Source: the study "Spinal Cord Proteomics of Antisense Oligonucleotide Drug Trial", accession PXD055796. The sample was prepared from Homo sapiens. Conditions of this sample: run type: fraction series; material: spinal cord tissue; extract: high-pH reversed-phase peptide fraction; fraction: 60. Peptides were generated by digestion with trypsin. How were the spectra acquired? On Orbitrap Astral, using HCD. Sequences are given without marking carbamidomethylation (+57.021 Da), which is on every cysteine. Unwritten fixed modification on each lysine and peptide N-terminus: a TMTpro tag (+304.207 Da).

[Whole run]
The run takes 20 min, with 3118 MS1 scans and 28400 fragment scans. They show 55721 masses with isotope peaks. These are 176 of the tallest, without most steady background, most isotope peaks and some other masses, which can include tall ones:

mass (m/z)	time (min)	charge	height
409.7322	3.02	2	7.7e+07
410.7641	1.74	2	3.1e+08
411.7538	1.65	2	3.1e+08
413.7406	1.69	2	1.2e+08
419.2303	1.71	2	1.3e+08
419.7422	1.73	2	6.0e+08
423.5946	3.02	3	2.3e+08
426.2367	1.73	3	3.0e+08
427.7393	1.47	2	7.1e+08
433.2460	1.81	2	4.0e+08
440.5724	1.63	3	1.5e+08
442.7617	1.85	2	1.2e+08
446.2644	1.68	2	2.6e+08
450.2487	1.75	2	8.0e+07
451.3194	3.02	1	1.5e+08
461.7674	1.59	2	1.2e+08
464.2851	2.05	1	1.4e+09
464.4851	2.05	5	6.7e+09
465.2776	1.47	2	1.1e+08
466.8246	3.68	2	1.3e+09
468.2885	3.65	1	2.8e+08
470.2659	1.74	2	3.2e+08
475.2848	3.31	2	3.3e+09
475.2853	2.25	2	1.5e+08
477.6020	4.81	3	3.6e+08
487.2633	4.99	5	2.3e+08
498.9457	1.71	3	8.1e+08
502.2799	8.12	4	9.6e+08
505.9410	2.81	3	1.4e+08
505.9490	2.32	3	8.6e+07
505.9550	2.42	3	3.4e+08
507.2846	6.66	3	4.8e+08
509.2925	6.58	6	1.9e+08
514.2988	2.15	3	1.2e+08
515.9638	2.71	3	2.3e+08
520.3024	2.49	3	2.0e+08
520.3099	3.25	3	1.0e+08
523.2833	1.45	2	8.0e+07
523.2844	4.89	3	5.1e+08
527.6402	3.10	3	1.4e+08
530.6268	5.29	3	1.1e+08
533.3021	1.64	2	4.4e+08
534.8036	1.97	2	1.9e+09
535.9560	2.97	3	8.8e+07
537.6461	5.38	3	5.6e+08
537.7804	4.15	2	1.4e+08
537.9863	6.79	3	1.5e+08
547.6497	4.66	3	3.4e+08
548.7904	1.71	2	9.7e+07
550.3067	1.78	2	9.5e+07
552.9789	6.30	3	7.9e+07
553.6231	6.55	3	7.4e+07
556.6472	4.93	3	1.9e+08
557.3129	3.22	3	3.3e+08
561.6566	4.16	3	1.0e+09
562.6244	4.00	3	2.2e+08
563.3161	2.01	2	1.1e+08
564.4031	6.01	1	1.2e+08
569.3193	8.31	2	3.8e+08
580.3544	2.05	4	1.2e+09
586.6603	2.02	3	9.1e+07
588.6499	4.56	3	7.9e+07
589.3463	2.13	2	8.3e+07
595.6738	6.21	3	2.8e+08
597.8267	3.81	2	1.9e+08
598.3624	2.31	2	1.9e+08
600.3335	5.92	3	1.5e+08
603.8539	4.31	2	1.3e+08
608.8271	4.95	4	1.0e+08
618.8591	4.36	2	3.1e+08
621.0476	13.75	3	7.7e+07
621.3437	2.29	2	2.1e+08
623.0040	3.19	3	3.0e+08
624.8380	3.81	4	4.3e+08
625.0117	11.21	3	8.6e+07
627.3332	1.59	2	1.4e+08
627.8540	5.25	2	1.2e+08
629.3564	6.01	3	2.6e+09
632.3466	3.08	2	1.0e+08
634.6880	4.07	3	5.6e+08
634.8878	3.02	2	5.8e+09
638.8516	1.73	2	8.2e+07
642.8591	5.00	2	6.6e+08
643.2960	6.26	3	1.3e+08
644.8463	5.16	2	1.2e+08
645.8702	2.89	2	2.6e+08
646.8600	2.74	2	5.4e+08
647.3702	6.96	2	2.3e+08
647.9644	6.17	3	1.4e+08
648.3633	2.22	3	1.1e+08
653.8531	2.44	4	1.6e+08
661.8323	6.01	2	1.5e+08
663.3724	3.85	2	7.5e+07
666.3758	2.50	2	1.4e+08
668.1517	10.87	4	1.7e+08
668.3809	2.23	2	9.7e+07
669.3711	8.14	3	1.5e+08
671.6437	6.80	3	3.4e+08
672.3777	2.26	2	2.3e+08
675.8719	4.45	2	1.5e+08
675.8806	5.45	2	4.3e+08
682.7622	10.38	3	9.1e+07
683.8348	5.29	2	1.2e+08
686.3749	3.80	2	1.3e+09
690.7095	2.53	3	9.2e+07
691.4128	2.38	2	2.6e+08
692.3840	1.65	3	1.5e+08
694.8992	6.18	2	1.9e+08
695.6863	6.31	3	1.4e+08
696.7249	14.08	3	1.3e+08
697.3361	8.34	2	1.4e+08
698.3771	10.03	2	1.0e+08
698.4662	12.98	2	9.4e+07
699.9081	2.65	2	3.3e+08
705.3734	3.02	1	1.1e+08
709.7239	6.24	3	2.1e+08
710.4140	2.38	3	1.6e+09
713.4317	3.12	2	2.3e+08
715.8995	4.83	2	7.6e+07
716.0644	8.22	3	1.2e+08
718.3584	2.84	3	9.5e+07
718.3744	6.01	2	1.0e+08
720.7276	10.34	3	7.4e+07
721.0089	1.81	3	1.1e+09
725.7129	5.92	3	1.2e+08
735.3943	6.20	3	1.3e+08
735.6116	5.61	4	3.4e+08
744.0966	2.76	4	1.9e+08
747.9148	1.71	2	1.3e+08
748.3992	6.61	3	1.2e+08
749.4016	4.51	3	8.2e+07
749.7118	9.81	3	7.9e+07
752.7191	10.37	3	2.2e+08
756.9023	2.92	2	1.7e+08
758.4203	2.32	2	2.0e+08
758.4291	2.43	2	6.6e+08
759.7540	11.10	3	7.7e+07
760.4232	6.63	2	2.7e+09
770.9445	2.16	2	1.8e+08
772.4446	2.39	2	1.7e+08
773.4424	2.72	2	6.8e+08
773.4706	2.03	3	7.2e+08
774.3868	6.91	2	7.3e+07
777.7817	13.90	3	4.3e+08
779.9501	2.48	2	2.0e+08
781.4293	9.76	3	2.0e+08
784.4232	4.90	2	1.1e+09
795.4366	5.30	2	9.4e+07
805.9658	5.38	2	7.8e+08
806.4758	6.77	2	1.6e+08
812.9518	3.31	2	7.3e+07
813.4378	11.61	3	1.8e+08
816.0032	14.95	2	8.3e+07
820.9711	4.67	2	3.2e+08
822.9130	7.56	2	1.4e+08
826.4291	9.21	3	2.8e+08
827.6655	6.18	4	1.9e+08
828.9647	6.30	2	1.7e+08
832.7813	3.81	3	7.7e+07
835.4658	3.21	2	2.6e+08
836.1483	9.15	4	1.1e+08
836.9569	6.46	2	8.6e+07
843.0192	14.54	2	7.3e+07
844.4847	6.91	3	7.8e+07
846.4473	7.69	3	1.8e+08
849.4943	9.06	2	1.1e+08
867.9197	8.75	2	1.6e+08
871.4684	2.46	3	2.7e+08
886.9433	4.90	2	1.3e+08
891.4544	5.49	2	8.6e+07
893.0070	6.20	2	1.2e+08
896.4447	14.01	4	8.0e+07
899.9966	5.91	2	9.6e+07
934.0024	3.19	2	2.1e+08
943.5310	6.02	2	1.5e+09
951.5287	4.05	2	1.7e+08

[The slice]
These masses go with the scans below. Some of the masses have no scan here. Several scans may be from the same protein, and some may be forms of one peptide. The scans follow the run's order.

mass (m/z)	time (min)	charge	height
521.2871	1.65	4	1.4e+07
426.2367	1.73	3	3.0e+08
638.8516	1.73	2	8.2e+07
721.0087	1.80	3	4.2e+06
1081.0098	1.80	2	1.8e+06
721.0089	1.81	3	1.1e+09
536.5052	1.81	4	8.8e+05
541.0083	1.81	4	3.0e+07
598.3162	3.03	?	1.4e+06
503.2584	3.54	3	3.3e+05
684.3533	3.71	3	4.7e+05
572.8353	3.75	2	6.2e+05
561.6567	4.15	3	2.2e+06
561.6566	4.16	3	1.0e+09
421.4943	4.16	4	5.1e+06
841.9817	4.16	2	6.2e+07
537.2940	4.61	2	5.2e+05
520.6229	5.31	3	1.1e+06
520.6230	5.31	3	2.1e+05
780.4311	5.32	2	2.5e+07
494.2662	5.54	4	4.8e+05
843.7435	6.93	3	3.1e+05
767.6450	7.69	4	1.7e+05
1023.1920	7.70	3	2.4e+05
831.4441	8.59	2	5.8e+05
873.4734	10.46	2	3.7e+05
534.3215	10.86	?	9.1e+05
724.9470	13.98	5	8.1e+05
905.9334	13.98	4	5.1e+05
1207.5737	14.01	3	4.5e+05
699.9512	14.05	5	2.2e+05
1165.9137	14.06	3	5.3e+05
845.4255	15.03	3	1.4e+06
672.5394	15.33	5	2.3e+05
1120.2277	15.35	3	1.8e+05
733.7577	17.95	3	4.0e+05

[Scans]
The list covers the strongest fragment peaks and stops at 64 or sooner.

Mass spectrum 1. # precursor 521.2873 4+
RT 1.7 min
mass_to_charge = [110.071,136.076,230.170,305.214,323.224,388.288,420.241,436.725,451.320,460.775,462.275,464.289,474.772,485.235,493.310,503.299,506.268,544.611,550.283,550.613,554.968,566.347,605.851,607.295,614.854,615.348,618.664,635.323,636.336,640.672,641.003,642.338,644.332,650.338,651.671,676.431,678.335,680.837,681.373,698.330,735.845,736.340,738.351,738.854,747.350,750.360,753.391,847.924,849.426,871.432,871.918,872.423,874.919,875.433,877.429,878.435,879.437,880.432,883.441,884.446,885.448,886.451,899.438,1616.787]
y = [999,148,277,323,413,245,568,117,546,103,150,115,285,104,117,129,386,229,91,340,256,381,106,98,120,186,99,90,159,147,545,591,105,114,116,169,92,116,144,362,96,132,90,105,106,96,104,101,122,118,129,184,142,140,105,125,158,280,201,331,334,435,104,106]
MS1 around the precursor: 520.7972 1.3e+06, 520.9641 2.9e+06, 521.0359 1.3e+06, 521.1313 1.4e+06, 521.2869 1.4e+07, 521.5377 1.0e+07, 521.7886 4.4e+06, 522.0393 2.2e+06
First choice: DYDRDKDDK
Confidence: secure, 99%
Runners-up: none found
From: Reticulocalbin-1 (RCN1, Q15293)
Annotated peaks:
451.320 y1
566.347 y2
681.373 y3
614.854 y5++
462.275 y6+++
554.968 y8+++
420.241 b1
698.330 b3
485.235 b5++
506.268 b7+++
544.611 b8+++
605.851 y5-H2O++
136.076 imm Y
305.214 tag ion

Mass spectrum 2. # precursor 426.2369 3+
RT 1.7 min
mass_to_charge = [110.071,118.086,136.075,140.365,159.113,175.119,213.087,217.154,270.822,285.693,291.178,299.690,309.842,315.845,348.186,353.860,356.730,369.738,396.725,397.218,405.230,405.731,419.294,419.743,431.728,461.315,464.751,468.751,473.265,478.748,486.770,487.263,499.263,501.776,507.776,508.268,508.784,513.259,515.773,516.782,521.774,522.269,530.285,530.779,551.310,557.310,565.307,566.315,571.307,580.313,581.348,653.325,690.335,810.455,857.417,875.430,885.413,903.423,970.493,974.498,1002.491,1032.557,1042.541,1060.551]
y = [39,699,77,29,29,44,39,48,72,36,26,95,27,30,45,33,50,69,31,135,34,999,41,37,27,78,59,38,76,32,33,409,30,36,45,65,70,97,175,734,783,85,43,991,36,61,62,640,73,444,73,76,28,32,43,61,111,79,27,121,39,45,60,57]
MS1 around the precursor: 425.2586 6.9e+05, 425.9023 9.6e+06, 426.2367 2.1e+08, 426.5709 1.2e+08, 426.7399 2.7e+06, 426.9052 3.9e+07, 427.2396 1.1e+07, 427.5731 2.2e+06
First choice: RHPDYSVV
Confidence: secure, 99%
Runners-up: none found
From: Albumin (ALB, P02768)
Annotated peaks:
118.086 y1
217.154 y2
461.315 b1
299.690 b2++
810.455 b4
405.731 b4++
487.263 b5++
1060.551 b6
530.779 b6++
580.313 b7++
581.348 b2-NH3
291.178 b2-NH3++
396.725 b4-H2O++
397.218 b4-NH3++
478.748 b5-NH3++
1042.541 b6-H2O
521.774 b6-H2O++
522.269 b6-NH3++
571.307 b7-H2O++
1032.557 a6
213.087 internal PD
110.071 imm H
136.075 imm Y

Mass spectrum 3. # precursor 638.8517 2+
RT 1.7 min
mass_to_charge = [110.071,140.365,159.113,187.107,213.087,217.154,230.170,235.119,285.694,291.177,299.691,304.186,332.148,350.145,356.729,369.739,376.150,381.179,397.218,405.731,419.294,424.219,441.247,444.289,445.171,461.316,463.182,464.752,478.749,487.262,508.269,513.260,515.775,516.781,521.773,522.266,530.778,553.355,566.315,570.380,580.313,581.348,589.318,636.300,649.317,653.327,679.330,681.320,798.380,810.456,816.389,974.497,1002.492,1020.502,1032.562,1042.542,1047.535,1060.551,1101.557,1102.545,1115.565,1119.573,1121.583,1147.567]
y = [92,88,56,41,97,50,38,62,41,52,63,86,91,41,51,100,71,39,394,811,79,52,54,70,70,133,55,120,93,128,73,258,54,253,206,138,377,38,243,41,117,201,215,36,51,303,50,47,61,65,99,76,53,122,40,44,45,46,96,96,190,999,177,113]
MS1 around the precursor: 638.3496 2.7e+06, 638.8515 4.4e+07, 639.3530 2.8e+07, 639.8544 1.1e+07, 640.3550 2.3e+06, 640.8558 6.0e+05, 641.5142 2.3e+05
Same neutral mass as scan 2, at another charge and at about the same time. Recurring here: scan 2's b1, b4, b4++, b5++, b6, b6++, b7++ and y2.
First choice: RHPDYSVV
Confidence: secure, 98%
Runners-up: none found
From: Albumin (ALB, P02768)
Annotated peaks:
217.154 y2
304.186 y3
679.330 y6
816.389 y7
461.316 b1
810.456 b4
405.731 b4++
487.262 b5++
1060.551 b6
530.778 b6++
580.313 b7++
798.380 y7-H2O
581.348 b2-NH3
397.218 b4-NH3++
478.749 b5-NH3++
1042.542 b6-H2O
521.773 b6-H2O++
522.266 b6-NH3++
570.380 a2
350.145 internal HPD
376.150 internal PDY
463.182 internal PDYS
110.071 imm H

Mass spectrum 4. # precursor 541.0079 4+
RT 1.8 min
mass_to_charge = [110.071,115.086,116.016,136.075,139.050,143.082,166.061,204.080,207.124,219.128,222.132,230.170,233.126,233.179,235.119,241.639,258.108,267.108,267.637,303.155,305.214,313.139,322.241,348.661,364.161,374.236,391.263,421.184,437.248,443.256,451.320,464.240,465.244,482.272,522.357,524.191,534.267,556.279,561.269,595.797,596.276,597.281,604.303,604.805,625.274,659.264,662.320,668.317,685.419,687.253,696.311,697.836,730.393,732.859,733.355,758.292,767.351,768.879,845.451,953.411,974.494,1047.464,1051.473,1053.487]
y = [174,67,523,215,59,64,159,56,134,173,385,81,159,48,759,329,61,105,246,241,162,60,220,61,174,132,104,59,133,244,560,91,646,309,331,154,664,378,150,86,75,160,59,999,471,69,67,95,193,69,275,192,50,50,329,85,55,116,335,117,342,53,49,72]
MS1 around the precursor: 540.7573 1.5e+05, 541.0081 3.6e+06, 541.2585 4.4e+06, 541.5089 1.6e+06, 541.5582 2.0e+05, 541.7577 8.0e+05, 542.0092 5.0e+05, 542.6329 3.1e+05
First choice: CCAAADPHECYAK
Confidence: secure, 99%
Runners-up: none found
From: Albumin (ALB, P02768)
Annotated peaks:
451.320 y1
522.357 y2
685.419 y3
845.451 y4
974.494 y5
556.279 y6++
604.805 y7++
662.320 y8++
697.836 y9++
733.355 y10++
768.879 y11++
465.244 b1
625.274 b2
696.311 b3
767.351 b4
953.411 b6
595.797 y7-H2O++
437.248 a1
597.281 a2
668.317 a3
115.086 internal AA-CO
143.082 internal AA
207.124 internal PH-CO
235.119 internal PH
258.108 internal AAD
267.108 internal HE
364.161 internal PHE
421.184 internal ADPH
524.191 internal PHEC
687.253 internal PHECY
758.292 internal PHECYA
110.071 imm H
136.075 imm Y
305.214 tag ion

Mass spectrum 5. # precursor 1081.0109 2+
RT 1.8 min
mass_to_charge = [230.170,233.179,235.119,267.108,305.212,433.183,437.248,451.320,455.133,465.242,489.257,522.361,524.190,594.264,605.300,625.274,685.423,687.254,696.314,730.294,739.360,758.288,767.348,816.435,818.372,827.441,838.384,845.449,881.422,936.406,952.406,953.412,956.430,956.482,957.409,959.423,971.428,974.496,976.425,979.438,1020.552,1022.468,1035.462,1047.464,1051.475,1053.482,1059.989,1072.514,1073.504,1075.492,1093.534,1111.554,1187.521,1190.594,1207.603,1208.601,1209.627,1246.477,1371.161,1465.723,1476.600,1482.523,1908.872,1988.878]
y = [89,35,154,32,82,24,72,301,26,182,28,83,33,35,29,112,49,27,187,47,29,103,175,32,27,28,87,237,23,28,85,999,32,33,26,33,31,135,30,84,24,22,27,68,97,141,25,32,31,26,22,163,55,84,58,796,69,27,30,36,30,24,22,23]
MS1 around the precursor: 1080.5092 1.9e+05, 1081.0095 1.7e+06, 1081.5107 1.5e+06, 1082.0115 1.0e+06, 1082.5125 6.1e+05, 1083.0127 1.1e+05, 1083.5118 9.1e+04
The same neutral mass as scan 4, in a different charge state and at about the same time. Recurring here: that scan's b3, b4, b6, y1, y2, y3, y4 and y5.
First choice: CCAAADPHECYAK
Confidence: secure, 99%
Runners-up: none found
From: Albumin (ALB, P02768)
Annotated peaks:
451.320 y1
522.361 y2
685.423 y3
845.449 y4
974.496 y5
1111.554 y6
1208.601 y7
465.242 b1
625.274 b2
696.314 b3
767.348 b4
838.384 b5
953.412 b6
1187.521 b8
594.264 b8++
1476.600 b10
827.441 y4-H2O
956.482 y5-H2O
1093.534 y6-H2O
1190.594 y7-H2O
437.248 a1
235.119 internal PH
267.108 internal HE
524.190 internal PHEC
687.254 internal PHECY
758.288 internal PHECYA
305.212 tag ion

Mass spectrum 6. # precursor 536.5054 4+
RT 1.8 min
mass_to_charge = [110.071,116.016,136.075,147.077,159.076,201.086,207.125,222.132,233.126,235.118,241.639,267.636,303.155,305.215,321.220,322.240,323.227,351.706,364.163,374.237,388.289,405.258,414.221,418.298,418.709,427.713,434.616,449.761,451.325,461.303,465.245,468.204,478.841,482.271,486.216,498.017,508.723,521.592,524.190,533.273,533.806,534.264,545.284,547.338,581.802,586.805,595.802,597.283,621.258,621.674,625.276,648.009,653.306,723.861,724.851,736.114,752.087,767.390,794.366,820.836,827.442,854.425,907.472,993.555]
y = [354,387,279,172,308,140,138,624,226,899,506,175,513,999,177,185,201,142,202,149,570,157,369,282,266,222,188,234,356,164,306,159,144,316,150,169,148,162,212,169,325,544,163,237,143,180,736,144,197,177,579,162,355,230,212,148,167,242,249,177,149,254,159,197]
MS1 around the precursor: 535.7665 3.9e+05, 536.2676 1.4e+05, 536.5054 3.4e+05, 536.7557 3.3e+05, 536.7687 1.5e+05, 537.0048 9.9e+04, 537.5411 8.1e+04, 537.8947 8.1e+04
First choice: not identified

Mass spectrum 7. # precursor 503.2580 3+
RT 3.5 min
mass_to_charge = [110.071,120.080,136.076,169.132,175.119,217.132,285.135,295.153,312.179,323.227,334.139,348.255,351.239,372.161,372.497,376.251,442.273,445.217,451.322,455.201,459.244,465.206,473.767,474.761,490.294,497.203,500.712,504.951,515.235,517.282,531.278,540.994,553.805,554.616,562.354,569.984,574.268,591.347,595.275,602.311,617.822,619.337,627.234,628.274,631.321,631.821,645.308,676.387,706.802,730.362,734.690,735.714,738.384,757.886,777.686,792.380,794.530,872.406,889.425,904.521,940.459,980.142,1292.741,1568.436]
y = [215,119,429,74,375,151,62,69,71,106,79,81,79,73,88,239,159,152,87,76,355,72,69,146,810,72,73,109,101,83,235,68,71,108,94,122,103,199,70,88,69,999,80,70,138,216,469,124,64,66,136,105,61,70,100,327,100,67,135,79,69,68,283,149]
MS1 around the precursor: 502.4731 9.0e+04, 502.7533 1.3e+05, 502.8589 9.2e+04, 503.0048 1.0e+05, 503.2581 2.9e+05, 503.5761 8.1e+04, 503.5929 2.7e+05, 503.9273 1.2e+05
First choice: ANEPFADFHR
Confidence: secure, 99%
Runners-up: none found
From: Sortilin-related receptor (SORL1, Q92673)
Annotated peaks:
175.119 y1
312.179 y2
459.244 y3
574.268 y4
645.308 y5
792.380 y6
889.425 y7
445.217 y7++
376.251 b1
490.294 b2
619.337 b3
295.153 y2-NH3
628.274 y5-NH3
872.406 y7-NH3
602.311 b3-NH3
348.255 a1
591.347 a3
285.135 internal FH
334.139 internal FAD
110.071 imm H
120.080 imm F

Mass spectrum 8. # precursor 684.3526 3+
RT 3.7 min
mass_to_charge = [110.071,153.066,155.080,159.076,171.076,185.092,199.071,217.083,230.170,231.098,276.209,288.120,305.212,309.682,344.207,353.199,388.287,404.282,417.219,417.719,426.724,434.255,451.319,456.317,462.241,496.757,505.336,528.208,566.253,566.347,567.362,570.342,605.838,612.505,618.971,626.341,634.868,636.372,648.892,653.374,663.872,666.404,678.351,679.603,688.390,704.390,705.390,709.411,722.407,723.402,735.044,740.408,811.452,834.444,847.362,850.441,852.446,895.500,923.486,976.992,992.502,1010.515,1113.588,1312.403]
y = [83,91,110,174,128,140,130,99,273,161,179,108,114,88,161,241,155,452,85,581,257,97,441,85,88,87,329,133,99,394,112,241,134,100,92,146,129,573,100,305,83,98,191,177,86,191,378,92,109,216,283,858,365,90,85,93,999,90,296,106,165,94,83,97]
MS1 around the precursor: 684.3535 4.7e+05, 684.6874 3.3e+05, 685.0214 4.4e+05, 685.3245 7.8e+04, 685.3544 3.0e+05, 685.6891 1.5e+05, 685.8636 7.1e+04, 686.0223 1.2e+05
First choice: VTMSQ(deam)ASTEASSDK
Confidence: secure, 99%
Runners-up: none found
From: Protein-arginine deiminase type-2 (PADI2, Q9Y2J8)
Annotated peaks:
451.319 y1
566.347 y2
653.374 y3
740.408 y4
811.452 y5
404.282 b1
505.336 b2
636.372 b3
723.402 b4
852.446 b5
923.486 b6
1010.515 b7
722.407 y4-H2O
462.241 y6-NH3++
705.390 b4-H2O
834.444 b5-H2O
992.502 b7-H2O
678.351 precursor-H2O+++
159.076 internal AS
199.071 internal SQ(deam)-H2O
217.083 internal SQ(deam)
231.098 internal TE
288.120 internal SQ(deam)A
305.212 tag ion

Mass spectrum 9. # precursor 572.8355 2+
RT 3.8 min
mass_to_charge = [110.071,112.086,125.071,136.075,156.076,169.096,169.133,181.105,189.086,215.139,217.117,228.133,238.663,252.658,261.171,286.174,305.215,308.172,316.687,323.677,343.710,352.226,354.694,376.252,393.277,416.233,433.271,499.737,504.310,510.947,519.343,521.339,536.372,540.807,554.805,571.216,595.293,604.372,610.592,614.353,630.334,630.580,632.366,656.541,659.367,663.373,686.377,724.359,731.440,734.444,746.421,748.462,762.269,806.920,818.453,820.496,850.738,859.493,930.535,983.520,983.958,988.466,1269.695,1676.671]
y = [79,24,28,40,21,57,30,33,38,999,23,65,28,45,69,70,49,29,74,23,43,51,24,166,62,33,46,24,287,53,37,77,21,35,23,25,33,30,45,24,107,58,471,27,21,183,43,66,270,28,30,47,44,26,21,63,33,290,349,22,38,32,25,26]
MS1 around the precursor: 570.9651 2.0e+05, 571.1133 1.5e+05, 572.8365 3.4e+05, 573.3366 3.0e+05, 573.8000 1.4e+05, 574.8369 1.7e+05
First choice: AQQVQAPV
Confidence: secure, 98%
Runners-up: none found
From: Protein-arginine deiminase type-2 (PADI2, Q9Y2J8) (or a close relative)
Annotated peaks:
215.139 y2
286.174 y3
376.252 b1
504.310 b2
632.366 b3
731.440 b4
859.493 b5
930.535 b6
614.353 b3-H2O
604.372 a3
169.096 internal AP
228.133 internal QV
305.215 tag ion

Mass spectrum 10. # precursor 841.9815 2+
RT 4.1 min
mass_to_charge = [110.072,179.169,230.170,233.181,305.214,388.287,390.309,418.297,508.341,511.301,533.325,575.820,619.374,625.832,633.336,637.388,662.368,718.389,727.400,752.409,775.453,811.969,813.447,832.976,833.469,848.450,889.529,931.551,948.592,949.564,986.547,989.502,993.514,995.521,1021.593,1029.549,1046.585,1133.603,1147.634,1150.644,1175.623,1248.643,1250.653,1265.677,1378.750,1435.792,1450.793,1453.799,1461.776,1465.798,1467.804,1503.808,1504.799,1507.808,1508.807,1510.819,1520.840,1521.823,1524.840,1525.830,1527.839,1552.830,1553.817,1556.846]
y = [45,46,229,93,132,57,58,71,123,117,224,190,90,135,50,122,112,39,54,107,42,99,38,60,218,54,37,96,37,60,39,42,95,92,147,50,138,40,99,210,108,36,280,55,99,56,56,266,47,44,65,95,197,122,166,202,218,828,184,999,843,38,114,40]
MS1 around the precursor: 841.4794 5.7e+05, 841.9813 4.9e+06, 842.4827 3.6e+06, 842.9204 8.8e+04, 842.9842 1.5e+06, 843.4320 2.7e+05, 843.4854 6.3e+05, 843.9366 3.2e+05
First choice: LDELRDEGK
Confidence: secure, 99%
Runners-up: none found
From: Albumin (ALB, P02768)
Annotated peaks:
508.341 y2
637.388 y3
752.409 y4
1021.593 y6
511.301 y6++
1150.644 y7
575.820 y7++
1265.677 y8
633.336 y8++
418.297 b1
533.325 b2
662.368 b3
775.453 b4
931.551 b5
1046.585 b6
1175.623 b7
619.374 y3-H2O
1133.603 y7-NH3
1248.643 y8-NH3
1029.549 b6-NH3
390.309 a1
1147.634 a7
832.976 precursor-H2O++
833.469 precursor-NH3++
305.214 tag ion

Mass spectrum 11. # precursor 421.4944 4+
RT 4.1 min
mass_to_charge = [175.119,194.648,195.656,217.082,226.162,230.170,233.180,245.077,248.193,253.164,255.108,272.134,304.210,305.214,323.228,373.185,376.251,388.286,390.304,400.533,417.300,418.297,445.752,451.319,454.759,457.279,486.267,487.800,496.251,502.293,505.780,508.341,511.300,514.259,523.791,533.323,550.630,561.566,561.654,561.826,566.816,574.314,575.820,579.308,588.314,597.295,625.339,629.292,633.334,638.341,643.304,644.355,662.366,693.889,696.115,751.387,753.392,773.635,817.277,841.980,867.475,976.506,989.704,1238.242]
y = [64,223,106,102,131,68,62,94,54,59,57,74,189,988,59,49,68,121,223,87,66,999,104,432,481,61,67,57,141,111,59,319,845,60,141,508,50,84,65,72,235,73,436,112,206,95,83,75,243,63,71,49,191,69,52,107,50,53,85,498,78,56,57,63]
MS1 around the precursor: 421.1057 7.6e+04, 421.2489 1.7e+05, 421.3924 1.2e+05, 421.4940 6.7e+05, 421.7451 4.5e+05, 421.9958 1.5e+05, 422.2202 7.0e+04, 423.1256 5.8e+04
Same neutral mass as scan 10, in a different charge state and at about the same time. Recurring here: scan 10's b1, b2, b3, y2, y6++, y7++ and y8++.
First choice: LDELRDEGK
Confidence: secure, 99%
Runners-up: none found
From: Albumin (ALB, P02768)
Annotated peaks:
451.319 y1
226.162 y1++
508.341 y2
454.759 y5++
511.300 y6++
575.820 y7++
633.334 y8++
418.297 b1
533.323 b2
662.366 b3
523.791 b6++
588.314 b7++
445.752 y5-H2O++
502.293 y6-H2O++
566.816 y7-H2O++
644.355 b3-H2O
579.308 b7-H2O++
390.304 a1
561.654 precursor+++
841.980 precursor++
217.082 internal DE-CO
245.077 internal DE
272.134 internal RD
514.259 internal DELR
305.214 tag ion

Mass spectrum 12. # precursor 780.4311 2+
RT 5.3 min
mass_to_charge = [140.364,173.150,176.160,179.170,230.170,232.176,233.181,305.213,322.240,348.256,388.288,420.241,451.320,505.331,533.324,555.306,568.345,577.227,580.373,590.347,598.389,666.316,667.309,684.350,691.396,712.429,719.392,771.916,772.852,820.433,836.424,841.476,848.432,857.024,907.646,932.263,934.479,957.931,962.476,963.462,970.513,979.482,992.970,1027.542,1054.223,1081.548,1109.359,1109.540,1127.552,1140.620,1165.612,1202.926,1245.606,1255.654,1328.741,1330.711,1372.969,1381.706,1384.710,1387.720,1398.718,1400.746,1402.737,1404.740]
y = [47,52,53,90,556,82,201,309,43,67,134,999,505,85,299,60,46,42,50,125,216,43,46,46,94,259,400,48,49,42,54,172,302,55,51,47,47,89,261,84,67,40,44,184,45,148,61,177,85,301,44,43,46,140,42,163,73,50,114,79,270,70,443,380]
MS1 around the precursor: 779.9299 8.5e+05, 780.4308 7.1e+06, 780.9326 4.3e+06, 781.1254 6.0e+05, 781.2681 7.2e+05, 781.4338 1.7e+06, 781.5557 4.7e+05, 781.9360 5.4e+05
First choice: DLGEENFK
Confidence: secure, 99%
Runners-up: none found
From: Albumin (ALB, P02768)
Annotated peaks:
451.320 y1
598.389 y2
712.429 y3
841.476 y4
970.513 y5
1027.542 y6
1140.620 y7
420.241 b1
533.324 b2
590.347 b3
719.392 b4
848.432 b5
962.476 b6
1109.540 b7
505.331 a2
691.396 a4
820.433 a5
934.479 a6
1081.548 a7
771.916 precursor-NH3++
305.213 tag ion

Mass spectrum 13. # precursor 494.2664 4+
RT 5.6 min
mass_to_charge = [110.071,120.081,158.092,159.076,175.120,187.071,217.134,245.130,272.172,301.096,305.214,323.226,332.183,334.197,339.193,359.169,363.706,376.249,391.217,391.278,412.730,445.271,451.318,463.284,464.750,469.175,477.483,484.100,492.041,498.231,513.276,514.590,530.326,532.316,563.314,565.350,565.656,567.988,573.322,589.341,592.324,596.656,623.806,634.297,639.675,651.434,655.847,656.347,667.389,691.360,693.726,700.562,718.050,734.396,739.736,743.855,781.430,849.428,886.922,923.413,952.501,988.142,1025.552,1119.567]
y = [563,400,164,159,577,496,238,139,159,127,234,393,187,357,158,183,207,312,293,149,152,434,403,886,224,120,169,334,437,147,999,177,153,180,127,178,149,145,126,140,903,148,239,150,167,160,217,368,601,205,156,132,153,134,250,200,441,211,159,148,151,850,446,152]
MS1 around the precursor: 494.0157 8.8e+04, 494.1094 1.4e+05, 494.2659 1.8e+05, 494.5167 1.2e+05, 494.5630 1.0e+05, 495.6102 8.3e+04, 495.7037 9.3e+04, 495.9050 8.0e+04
First choice: ASEAGEVPFNHEILR at M+1
Confidence: secure, 99%
Runners-up: none found
From: COP9 signalosome complex subunit 6 (COPS6, Q7L5N1)
Annotated peaks:
175.120 y1
530.326 y4
667.389 y5
334.197 y5++
781.430 y6
391.217 y6++
464.750 y7++
1025.552 y8
513.276 y8++
655.847 y11++
691.360 y12++
376.249 b1
463.284 b2
592.324 b3
849.428 b6
158.092 y1-NH3
445.271 b2-H2O
159.076 internal GE-CO
187.071 internal GE
217.134 internal PF-CO
245.130 internal PF
359.169 internal PFN
110.071 imm H
120.081 imm F
305.214 tag ion
656.347 y11++ M+1

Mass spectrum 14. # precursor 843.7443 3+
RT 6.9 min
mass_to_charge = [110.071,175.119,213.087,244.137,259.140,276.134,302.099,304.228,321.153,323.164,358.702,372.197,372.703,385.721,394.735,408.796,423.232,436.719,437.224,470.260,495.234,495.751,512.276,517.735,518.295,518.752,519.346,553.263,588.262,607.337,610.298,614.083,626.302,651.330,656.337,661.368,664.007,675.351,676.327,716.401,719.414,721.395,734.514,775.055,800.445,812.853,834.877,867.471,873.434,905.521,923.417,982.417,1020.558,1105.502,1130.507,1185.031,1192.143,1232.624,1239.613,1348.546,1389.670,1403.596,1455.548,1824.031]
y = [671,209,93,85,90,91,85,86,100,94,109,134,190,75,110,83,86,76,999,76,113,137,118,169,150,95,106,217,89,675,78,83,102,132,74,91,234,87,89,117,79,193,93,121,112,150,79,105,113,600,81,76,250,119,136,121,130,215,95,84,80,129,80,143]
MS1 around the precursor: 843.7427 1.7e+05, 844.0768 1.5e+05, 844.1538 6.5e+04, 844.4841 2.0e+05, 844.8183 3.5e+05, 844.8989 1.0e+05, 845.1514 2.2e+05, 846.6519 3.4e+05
First choice: SGSAHEYSSSPDDAIFQSLAR
Confidence: probable, 90%
Runners-up: none found
From: Carboxypeptidase E (CPE, P16870)
Annotated peaks:
175.119 y1
721.395 y6
905.521 y8
1020.558 y9
1232.624 y11
607.337 b4
372.703 b5++
873.434 b6
437.224 b6++
518.752 b7++
812.853 b13++
651.330 y12-H2O++
1389.670 y13-NH3
518.295 b3-H2O
1105.502 b8-H2O
553.263 b8-H2O++
213.087 internal PD
276.134 internal FQ
302.099 internal DDA
110.071 imm H

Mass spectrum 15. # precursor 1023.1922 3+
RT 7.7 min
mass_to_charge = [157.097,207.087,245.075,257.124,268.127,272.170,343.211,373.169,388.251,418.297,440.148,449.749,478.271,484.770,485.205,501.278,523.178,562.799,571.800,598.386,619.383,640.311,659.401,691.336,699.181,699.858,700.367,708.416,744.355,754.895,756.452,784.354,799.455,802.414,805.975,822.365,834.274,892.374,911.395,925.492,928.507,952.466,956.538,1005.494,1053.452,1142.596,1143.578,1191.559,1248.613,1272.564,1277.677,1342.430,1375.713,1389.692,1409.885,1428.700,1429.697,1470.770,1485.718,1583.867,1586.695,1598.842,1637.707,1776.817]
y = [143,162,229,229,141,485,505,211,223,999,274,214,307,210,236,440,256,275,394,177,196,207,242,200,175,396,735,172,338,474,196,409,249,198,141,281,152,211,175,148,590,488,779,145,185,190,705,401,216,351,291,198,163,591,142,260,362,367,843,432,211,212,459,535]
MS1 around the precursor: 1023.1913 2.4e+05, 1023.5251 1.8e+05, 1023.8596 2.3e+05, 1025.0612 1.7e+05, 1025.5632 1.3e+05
First choice: LPSGPAEGEGQAALGPSTSEQNLASAAPR
Confidence: probable, 90%
Runners-up: none found
From: C2 calcium-dependent domain-containing protein 4C (C2CD4C, Q8TF44)
Annotated peaks:
272.170 y2
343.211 y3
501.278 y5
799.455 y8
1143.578 y11
1428.700 y14
1485.718 y15
1598.842 y16
418.297 b1
659.401 b4
756.452 b5
956.538 b7
1142.596 b9
257.124 internal GQA
373.169 internal PSTS
1429.697 y14 M+1

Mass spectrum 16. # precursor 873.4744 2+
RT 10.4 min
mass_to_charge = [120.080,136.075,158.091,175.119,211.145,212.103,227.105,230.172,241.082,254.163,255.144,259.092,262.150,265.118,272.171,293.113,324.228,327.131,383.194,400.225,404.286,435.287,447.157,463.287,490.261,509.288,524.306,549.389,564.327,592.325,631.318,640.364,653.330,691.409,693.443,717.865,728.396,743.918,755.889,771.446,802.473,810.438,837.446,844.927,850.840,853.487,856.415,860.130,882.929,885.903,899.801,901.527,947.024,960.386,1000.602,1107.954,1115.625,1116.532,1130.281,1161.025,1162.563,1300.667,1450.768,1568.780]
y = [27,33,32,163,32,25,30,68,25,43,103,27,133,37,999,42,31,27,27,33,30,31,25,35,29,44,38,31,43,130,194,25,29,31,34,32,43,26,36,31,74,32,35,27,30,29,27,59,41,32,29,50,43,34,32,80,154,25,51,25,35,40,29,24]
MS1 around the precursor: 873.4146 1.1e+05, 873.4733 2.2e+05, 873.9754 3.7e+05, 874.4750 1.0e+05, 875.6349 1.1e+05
First choice: GTEPIVVDPFDPR
Confidence: secure, 99%
Runners-up: none found
From: E3 ubiquitin-protein ligase CBL (CBL, P22681)
Annotated peaks:
175.119 y1
272.171 y2
631.318 y5
463.287 b2
592.325 b3
802.473 b5
901.527 b6
1000.602 b7
1115.625 b8
158.091 y1-NH3
254.163 y2-H2O
255.144 y2-NH3
435.287 a2
564.327 a3
211.145 internal PI
227.105 internal EP
524.306 internal PIVVD
120.080 imm F

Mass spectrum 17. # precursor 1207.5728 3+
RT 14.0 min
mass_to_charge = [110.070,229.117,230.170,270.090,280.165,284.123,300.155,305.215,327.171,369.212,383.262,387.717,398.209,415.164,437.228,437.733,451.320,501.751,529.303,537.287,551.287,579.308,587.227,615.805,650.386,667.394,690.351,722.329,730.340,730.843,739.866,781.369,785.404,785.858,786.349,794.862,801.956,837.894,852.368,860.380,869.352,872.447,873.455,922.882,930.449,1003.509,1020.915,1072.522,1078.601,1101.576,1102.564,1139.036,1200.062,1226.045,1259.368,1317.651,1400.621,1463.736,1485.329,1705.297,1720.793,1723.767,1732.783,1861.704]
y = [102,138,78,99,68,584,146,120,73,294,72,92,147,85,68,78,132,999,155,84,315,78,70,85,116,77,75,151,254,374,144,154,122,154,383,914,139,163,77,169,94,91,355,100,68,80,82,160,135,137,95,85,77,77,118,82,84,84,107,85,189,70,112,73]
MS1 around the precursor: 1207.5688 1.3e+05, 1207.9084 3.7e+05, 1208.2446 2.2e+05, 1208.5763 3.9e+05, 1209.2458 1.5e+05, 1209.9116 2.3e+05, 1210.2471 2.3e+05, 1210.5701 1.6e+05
First choice: SHCIAEVENDEMPADLPSLAADFVESK + a calcium ion in place of two protons (+37.947 Da) (site open)
Confidence: probable, 90%
Runners-up: none found
From: Albumin (ALB, P02768)
Annotated peaks:
451.320 y1
667.394 y3
1139.036 y18++
529.303 b2
873.455 b5
437.228 b5++
501.751 b6++
1101.576 b7
551.287 b7++
615.805 b8++
730.340 b10++
794.862 b11++
860.380 b12++
1020.915 b15++
1226.045 b19++
1072.522 y17-H2O++
785.858 b11-H2O++
786.349 b11-NH3++
229.117 internal EV
300.155 internal AEV
369.212 internal PSLA
110.070 imm H
305.215 tag ion
730.843 b10++ M+1

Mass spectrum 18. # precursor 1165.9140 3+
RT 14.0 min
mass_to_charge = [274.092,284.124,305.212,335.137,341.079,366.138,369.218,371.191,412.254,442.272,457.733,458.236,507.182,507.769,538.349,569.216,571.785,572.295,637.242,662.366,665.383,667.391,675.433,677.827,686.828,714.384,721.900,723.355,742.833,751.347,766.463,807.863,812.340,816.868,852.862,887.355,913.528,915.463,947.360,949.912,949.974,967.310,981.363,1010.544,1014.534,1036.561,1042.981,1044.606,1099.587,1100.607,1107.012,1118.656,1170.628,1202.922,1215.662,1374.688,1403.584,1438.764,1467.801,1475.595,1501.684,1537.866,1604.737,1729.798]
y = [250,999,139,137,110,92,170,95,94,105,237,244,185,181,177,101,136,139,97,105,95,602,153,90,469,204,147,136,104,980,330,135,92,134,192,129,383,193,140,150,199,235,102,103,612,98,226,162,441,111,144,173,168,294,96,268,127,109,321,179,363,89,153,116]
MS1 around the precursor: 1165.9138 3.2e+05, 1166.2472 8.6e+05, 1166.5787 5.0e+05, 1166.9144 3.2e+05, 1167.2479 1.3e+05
First choice: HCIAEVENDEMPADLPSLAADFVESK
Confidence: secure, 99%
Runners-up: none found
From: Albumin (ALB, P02768)
Annotated peaks:
538.349 y2
667.391 y3
766.463 y4
913.528 y5
1099.587 y7
1170.628 y8
1467.801 y11
442.272 b1
915.463 b5
458.236 b5++
1014.534 b6
507.769 b6++
572.295 b7++
686.828 b9++
1501.684 b10
751.347 b10++
816.868 b11++
1729.798 b12
1107.012 b17++
1010.544 y6-H2O
677.827 b9-H2O++
742.833 b10-NH3++
807.863 b11-H2O++
949.912 b14-NH3++
284.124 internal PAD
371.191 internal LAAD
305.212 tag ion

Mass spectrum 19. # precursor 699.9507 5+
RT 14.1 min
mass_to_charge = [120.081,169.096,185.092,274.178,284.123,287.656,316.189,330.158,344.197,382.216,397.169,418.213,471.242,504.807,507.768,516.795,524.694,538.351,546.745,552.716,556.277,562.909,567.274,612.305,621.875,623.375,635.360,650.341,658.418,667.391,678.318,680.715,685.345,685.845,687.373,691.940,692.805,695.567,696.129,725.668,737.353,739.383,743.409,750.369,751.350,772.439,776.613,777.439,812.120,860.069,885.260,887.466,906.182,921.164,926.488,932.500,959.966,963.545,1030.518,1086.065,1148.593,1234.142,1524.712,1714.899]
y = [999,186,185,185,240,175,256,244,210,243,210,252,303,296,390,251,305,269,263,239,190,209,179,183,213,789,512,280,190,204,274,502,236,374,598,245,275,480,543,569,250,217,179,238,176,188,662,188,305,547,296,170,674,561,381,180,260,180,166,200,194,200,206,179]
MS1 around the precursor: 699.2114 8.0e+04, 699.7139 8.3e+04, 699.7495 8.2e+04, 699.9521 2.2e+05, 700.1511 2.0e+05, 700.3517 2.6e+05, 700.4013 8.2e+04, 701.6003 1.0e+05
The same neutral mass as scan 18, at another charge and at about the same time. The peaks in common include that scan's b6++, b10++, y2 and y3.
First choice: HCIAEVENDEMPADLPSLAADFVESK
Confidence: uncertain, 60%
Runners-up: something else [uncertain, 40%]
From: Albumin (ALB, P02768), if the peptide is right
Annotated peaks:
538.351 y2
667.391 y3
932.500 y15++
507.768 b6++
751.350 b10++
678.318 b9-NH3++
120.081 imm F

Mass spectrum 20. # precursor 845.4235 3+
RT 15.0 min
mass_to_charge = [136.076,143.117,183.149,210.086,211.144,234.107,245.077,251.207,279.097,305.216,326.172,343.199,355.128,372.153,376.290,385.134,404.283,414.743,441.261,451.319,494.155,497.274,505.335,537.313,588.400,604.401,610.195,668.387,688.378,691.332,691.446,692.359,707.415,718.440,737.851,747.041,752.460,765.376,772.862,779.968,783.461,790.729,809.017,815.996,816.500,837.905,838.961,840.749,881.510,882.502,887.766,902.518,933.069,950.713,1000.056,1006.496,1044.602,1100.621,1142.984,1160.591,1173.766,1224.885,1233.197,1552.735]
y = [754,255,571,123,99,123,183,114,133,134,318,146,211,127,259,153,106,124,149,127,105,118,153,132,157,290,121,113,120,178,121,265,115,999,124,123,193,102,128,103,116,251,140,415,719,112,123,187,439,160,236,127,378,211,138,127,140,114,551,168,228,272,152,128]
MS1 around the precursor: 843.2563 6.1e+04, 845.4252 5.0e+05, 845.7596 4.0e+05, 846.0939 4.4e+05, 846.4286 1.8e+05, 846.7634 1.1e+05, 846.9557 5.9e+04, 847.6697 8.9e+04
First choice: VTVNYYDEEGSIPIDQAGLF
Confidence: uncertain, 60%
Runners-up: something else [uncertain, 40%]
From: Protein-arginine deiminase type-2 (PADI2, Q9Y2J8), if the peptide is right
Annotated peaks:
404.283 b1
505.335 b2
604.401 b3
718.440 b4
881.510 b5
376.290 a1
326.172 internal PID
372.153 internal DQAG
136.076 imm Y
305.216 tag ion

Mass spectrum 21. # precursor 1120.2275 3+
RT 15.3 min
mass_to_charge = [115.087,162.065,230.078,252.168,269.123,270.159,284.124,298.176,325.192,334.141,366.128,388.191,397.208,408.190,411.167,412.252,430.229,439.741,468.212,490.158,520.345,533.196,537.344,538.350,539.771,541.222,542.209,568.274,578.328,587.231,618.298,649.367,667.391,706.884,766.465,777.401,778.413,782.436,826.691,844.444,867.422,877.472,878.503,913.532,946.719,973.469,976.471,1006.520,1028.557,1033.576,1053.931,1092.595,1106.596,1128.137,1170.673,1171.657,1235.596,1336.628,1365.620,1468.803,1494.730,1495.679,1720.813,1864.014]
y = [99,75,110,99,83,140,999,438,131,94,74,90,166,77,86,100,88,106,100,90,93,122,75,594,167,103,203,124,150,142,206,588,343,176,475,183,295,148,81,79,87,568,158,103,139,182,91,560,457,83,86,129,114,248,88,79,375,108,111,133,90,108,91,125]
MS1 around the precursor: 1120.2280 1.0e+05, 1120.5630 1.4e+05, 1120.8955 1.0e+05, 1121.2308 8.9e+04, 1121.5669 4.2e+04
Relative to scan 18, this peptide measures about 137.06 Da lighter. Recurring here: scan 18's y2, y3, y4 and y5. Shifted by that mass: that scan's b5 to 778.413 (b4 here), b6 to 877.472 (b5 here).
First choice: CIAEVENDEMPADLPSLAADFVESK
Confidence: secure, 99%
Runners-up: none found
From: Albumin (ALB, P02768)
Annotated peaks:
538.350 y2
667.391 y3
766.465 y4
913.532 y5
1028.557 y6
1864.014 y15
578.328 b2
649.367 b3
778.413 b4
877.472 b5
1006.520 b6
1235.596 b8
1495.679 b10
520.345 y2-H2O
325.192 y3-H2O++
782.436 y12-NH3++
230.078 internal ND
284.124 internal PAD
298.176 internal LPS
334.141 internal ADF
397.208 internal PADL
490.158 internal NDEM

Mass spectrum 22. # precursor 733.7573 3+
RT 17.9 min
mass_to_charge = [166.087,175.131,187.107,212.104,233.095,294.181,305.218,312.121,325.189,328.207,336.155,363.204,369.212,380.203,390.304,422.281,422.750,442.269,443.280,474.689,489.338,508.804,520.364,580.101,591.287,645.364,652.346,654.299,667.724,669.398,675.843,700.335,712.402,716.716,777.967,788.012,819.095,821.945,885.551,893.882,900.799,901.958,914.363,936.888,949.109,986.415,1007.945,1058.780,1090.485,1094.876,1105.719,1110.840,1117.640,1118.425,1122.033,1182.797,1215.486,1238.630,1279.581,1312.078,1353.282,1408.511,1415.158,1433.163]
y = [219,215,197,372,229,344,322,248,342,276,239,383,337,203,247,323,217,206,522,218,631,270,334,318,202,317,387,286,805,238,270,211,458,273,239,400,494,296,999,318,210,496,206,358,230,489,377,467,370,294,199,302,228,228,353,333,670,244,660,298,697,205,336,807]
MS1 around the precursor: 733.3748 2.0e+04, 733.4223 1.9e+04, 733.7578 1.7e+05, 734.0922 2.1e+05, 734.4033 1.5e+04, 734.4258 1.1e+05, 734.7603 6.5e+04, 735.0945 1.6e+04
First choice: IAPWIMTPNILPPVSVF
Confidence: favoured, 75%
Runners-up: something else [outside chance, 25%]
From: Protein-arginine deiminase type-2 (PADI2, Q9Y2J8), if the peptide is right
Annotated peaks:
166.087 y1
645.364 y6
489.338 b2
885.551 b5
1117.640 b7
390.304 a1
305.218 tag ion

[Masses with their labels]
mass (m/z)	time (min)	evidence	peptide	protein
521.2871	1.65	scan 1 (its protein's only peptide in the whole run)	DYDRDKDDK	RCN1 (rests on one peptide)
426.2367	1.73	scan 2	RHPDYSVV	ALB
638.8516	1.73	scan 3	RHPDYSVV	ALB
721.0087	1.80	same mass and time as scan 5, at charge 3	CCAAADPHECYAK	ALB
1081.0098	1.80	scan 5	CCAAADPHECYAK	ALB
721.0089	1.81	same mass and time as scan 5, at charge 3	CCAAADPHECYAK	ALB
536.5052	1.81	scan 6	unassigned	-
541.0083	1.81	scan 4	CCAAADPHECYAK	ALB
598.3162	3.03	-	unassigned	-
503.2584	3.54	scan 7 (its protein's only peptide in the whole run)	ANEPFADFHR	SORL1 (rests on one peptide)
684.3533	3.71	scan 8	VTMSQ(deam)ASTEASSDK	PADI2
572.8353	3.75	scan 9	AQQVQAPV	PADI2 (or a close relative)
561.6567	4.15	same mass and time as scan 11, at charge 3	LDELRDEGK	ALB
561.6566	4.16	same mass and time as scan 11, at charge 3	LDELRDEGK	ALB
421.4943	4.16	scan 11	LDELRDEGK	ALB
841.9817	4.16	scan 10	LDELRDEGK	ALB
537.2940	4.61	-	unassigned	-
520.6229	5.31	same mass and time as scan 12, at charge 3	DLGEENFK	ALB
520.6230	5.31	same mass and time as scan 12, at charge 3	DLGEENFK	ALB
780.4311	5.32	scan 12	DLGEENFK	ALB
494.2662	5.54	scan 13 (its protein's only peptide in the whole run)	ASEAGEVPFNHEILR at M+1	COPS6 (rests on one peptide)
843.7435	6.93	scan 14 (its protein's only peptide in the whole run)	SGSAHEYSSSPDDAIFQSLAR	CPE (rests on one peptide)
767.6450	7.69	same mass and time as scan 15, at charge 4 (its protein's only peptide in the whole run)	LPSGPAEGEGQAALGPSTSEQNLASAAPR	C2CD4C (rests on one peptide)
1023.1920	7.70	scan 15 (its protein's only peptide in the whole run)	LPSGPAEGEGQAALGPSTSEQNLASAAPR	C2CD4C (rests on one peptide)
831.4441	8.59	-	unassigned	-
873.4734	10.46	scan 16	GTEPIVVDPFDPR	CBL
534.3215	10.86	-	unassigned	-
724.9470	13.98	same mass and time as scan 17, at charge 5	SHCIAEVENDEMPADLPSLAADFVESK plus a calcium ion in place of two protons (+37.947 Da), site not determined	ALB
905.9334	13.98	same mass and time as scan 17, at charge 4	SHCIAEVENDEMPADLPSLAADFVESK + a calcium ion in place of two protons (+37.947 Da) (site open)	ALB
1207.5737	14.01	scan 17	SHCIAEVENDEMPADLPSLAADFVESK and a calcium ion in place of two protons (+37.947 Da), position not fixed by the fragments	ALB
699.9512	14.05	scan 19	HCIAEVENDEMPADLPSLAADFVESK (uncertain)	ALB, if the peptide is right
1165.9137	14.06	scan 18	HCIAEVENDEMPADLPSLAADFVESK	ALB
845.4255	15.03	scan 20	VTVNYYDEEGSIPIDQAGLF (uncertain)	PADI2, if the peptide is right
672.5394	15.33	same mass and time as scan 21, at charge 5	CIAEVENDEMPADLPSLAADFVESK	ALB
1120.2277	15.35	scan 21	CIAEVENDEMPADLPSLAADFVESK	ALB
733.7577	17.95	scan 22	IAPWIMTPNILPPVSVF (uncertain)	PADI2, if the peptide is right

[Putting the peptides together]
- Scans 2, 3, 4, 5, 10, 11, 12, 17, 18 and 21: 7 peptides of Albumin (ALB, P02768). These scans cover residues 37-44, 206-214, 311-337, 361-368 and 384-396 of its 609 residues. Scan 19 may belong here too.
- Scans 8 and 9: 2 peptides of Protein-arginine deiminase type-2 (PADI2, Q9Y2J8). These scans cover residues 79-92 and 453-460 of its 665 residues. 1 of the peptides could also come from a close relative. Scans 20 and 22 may belong here too.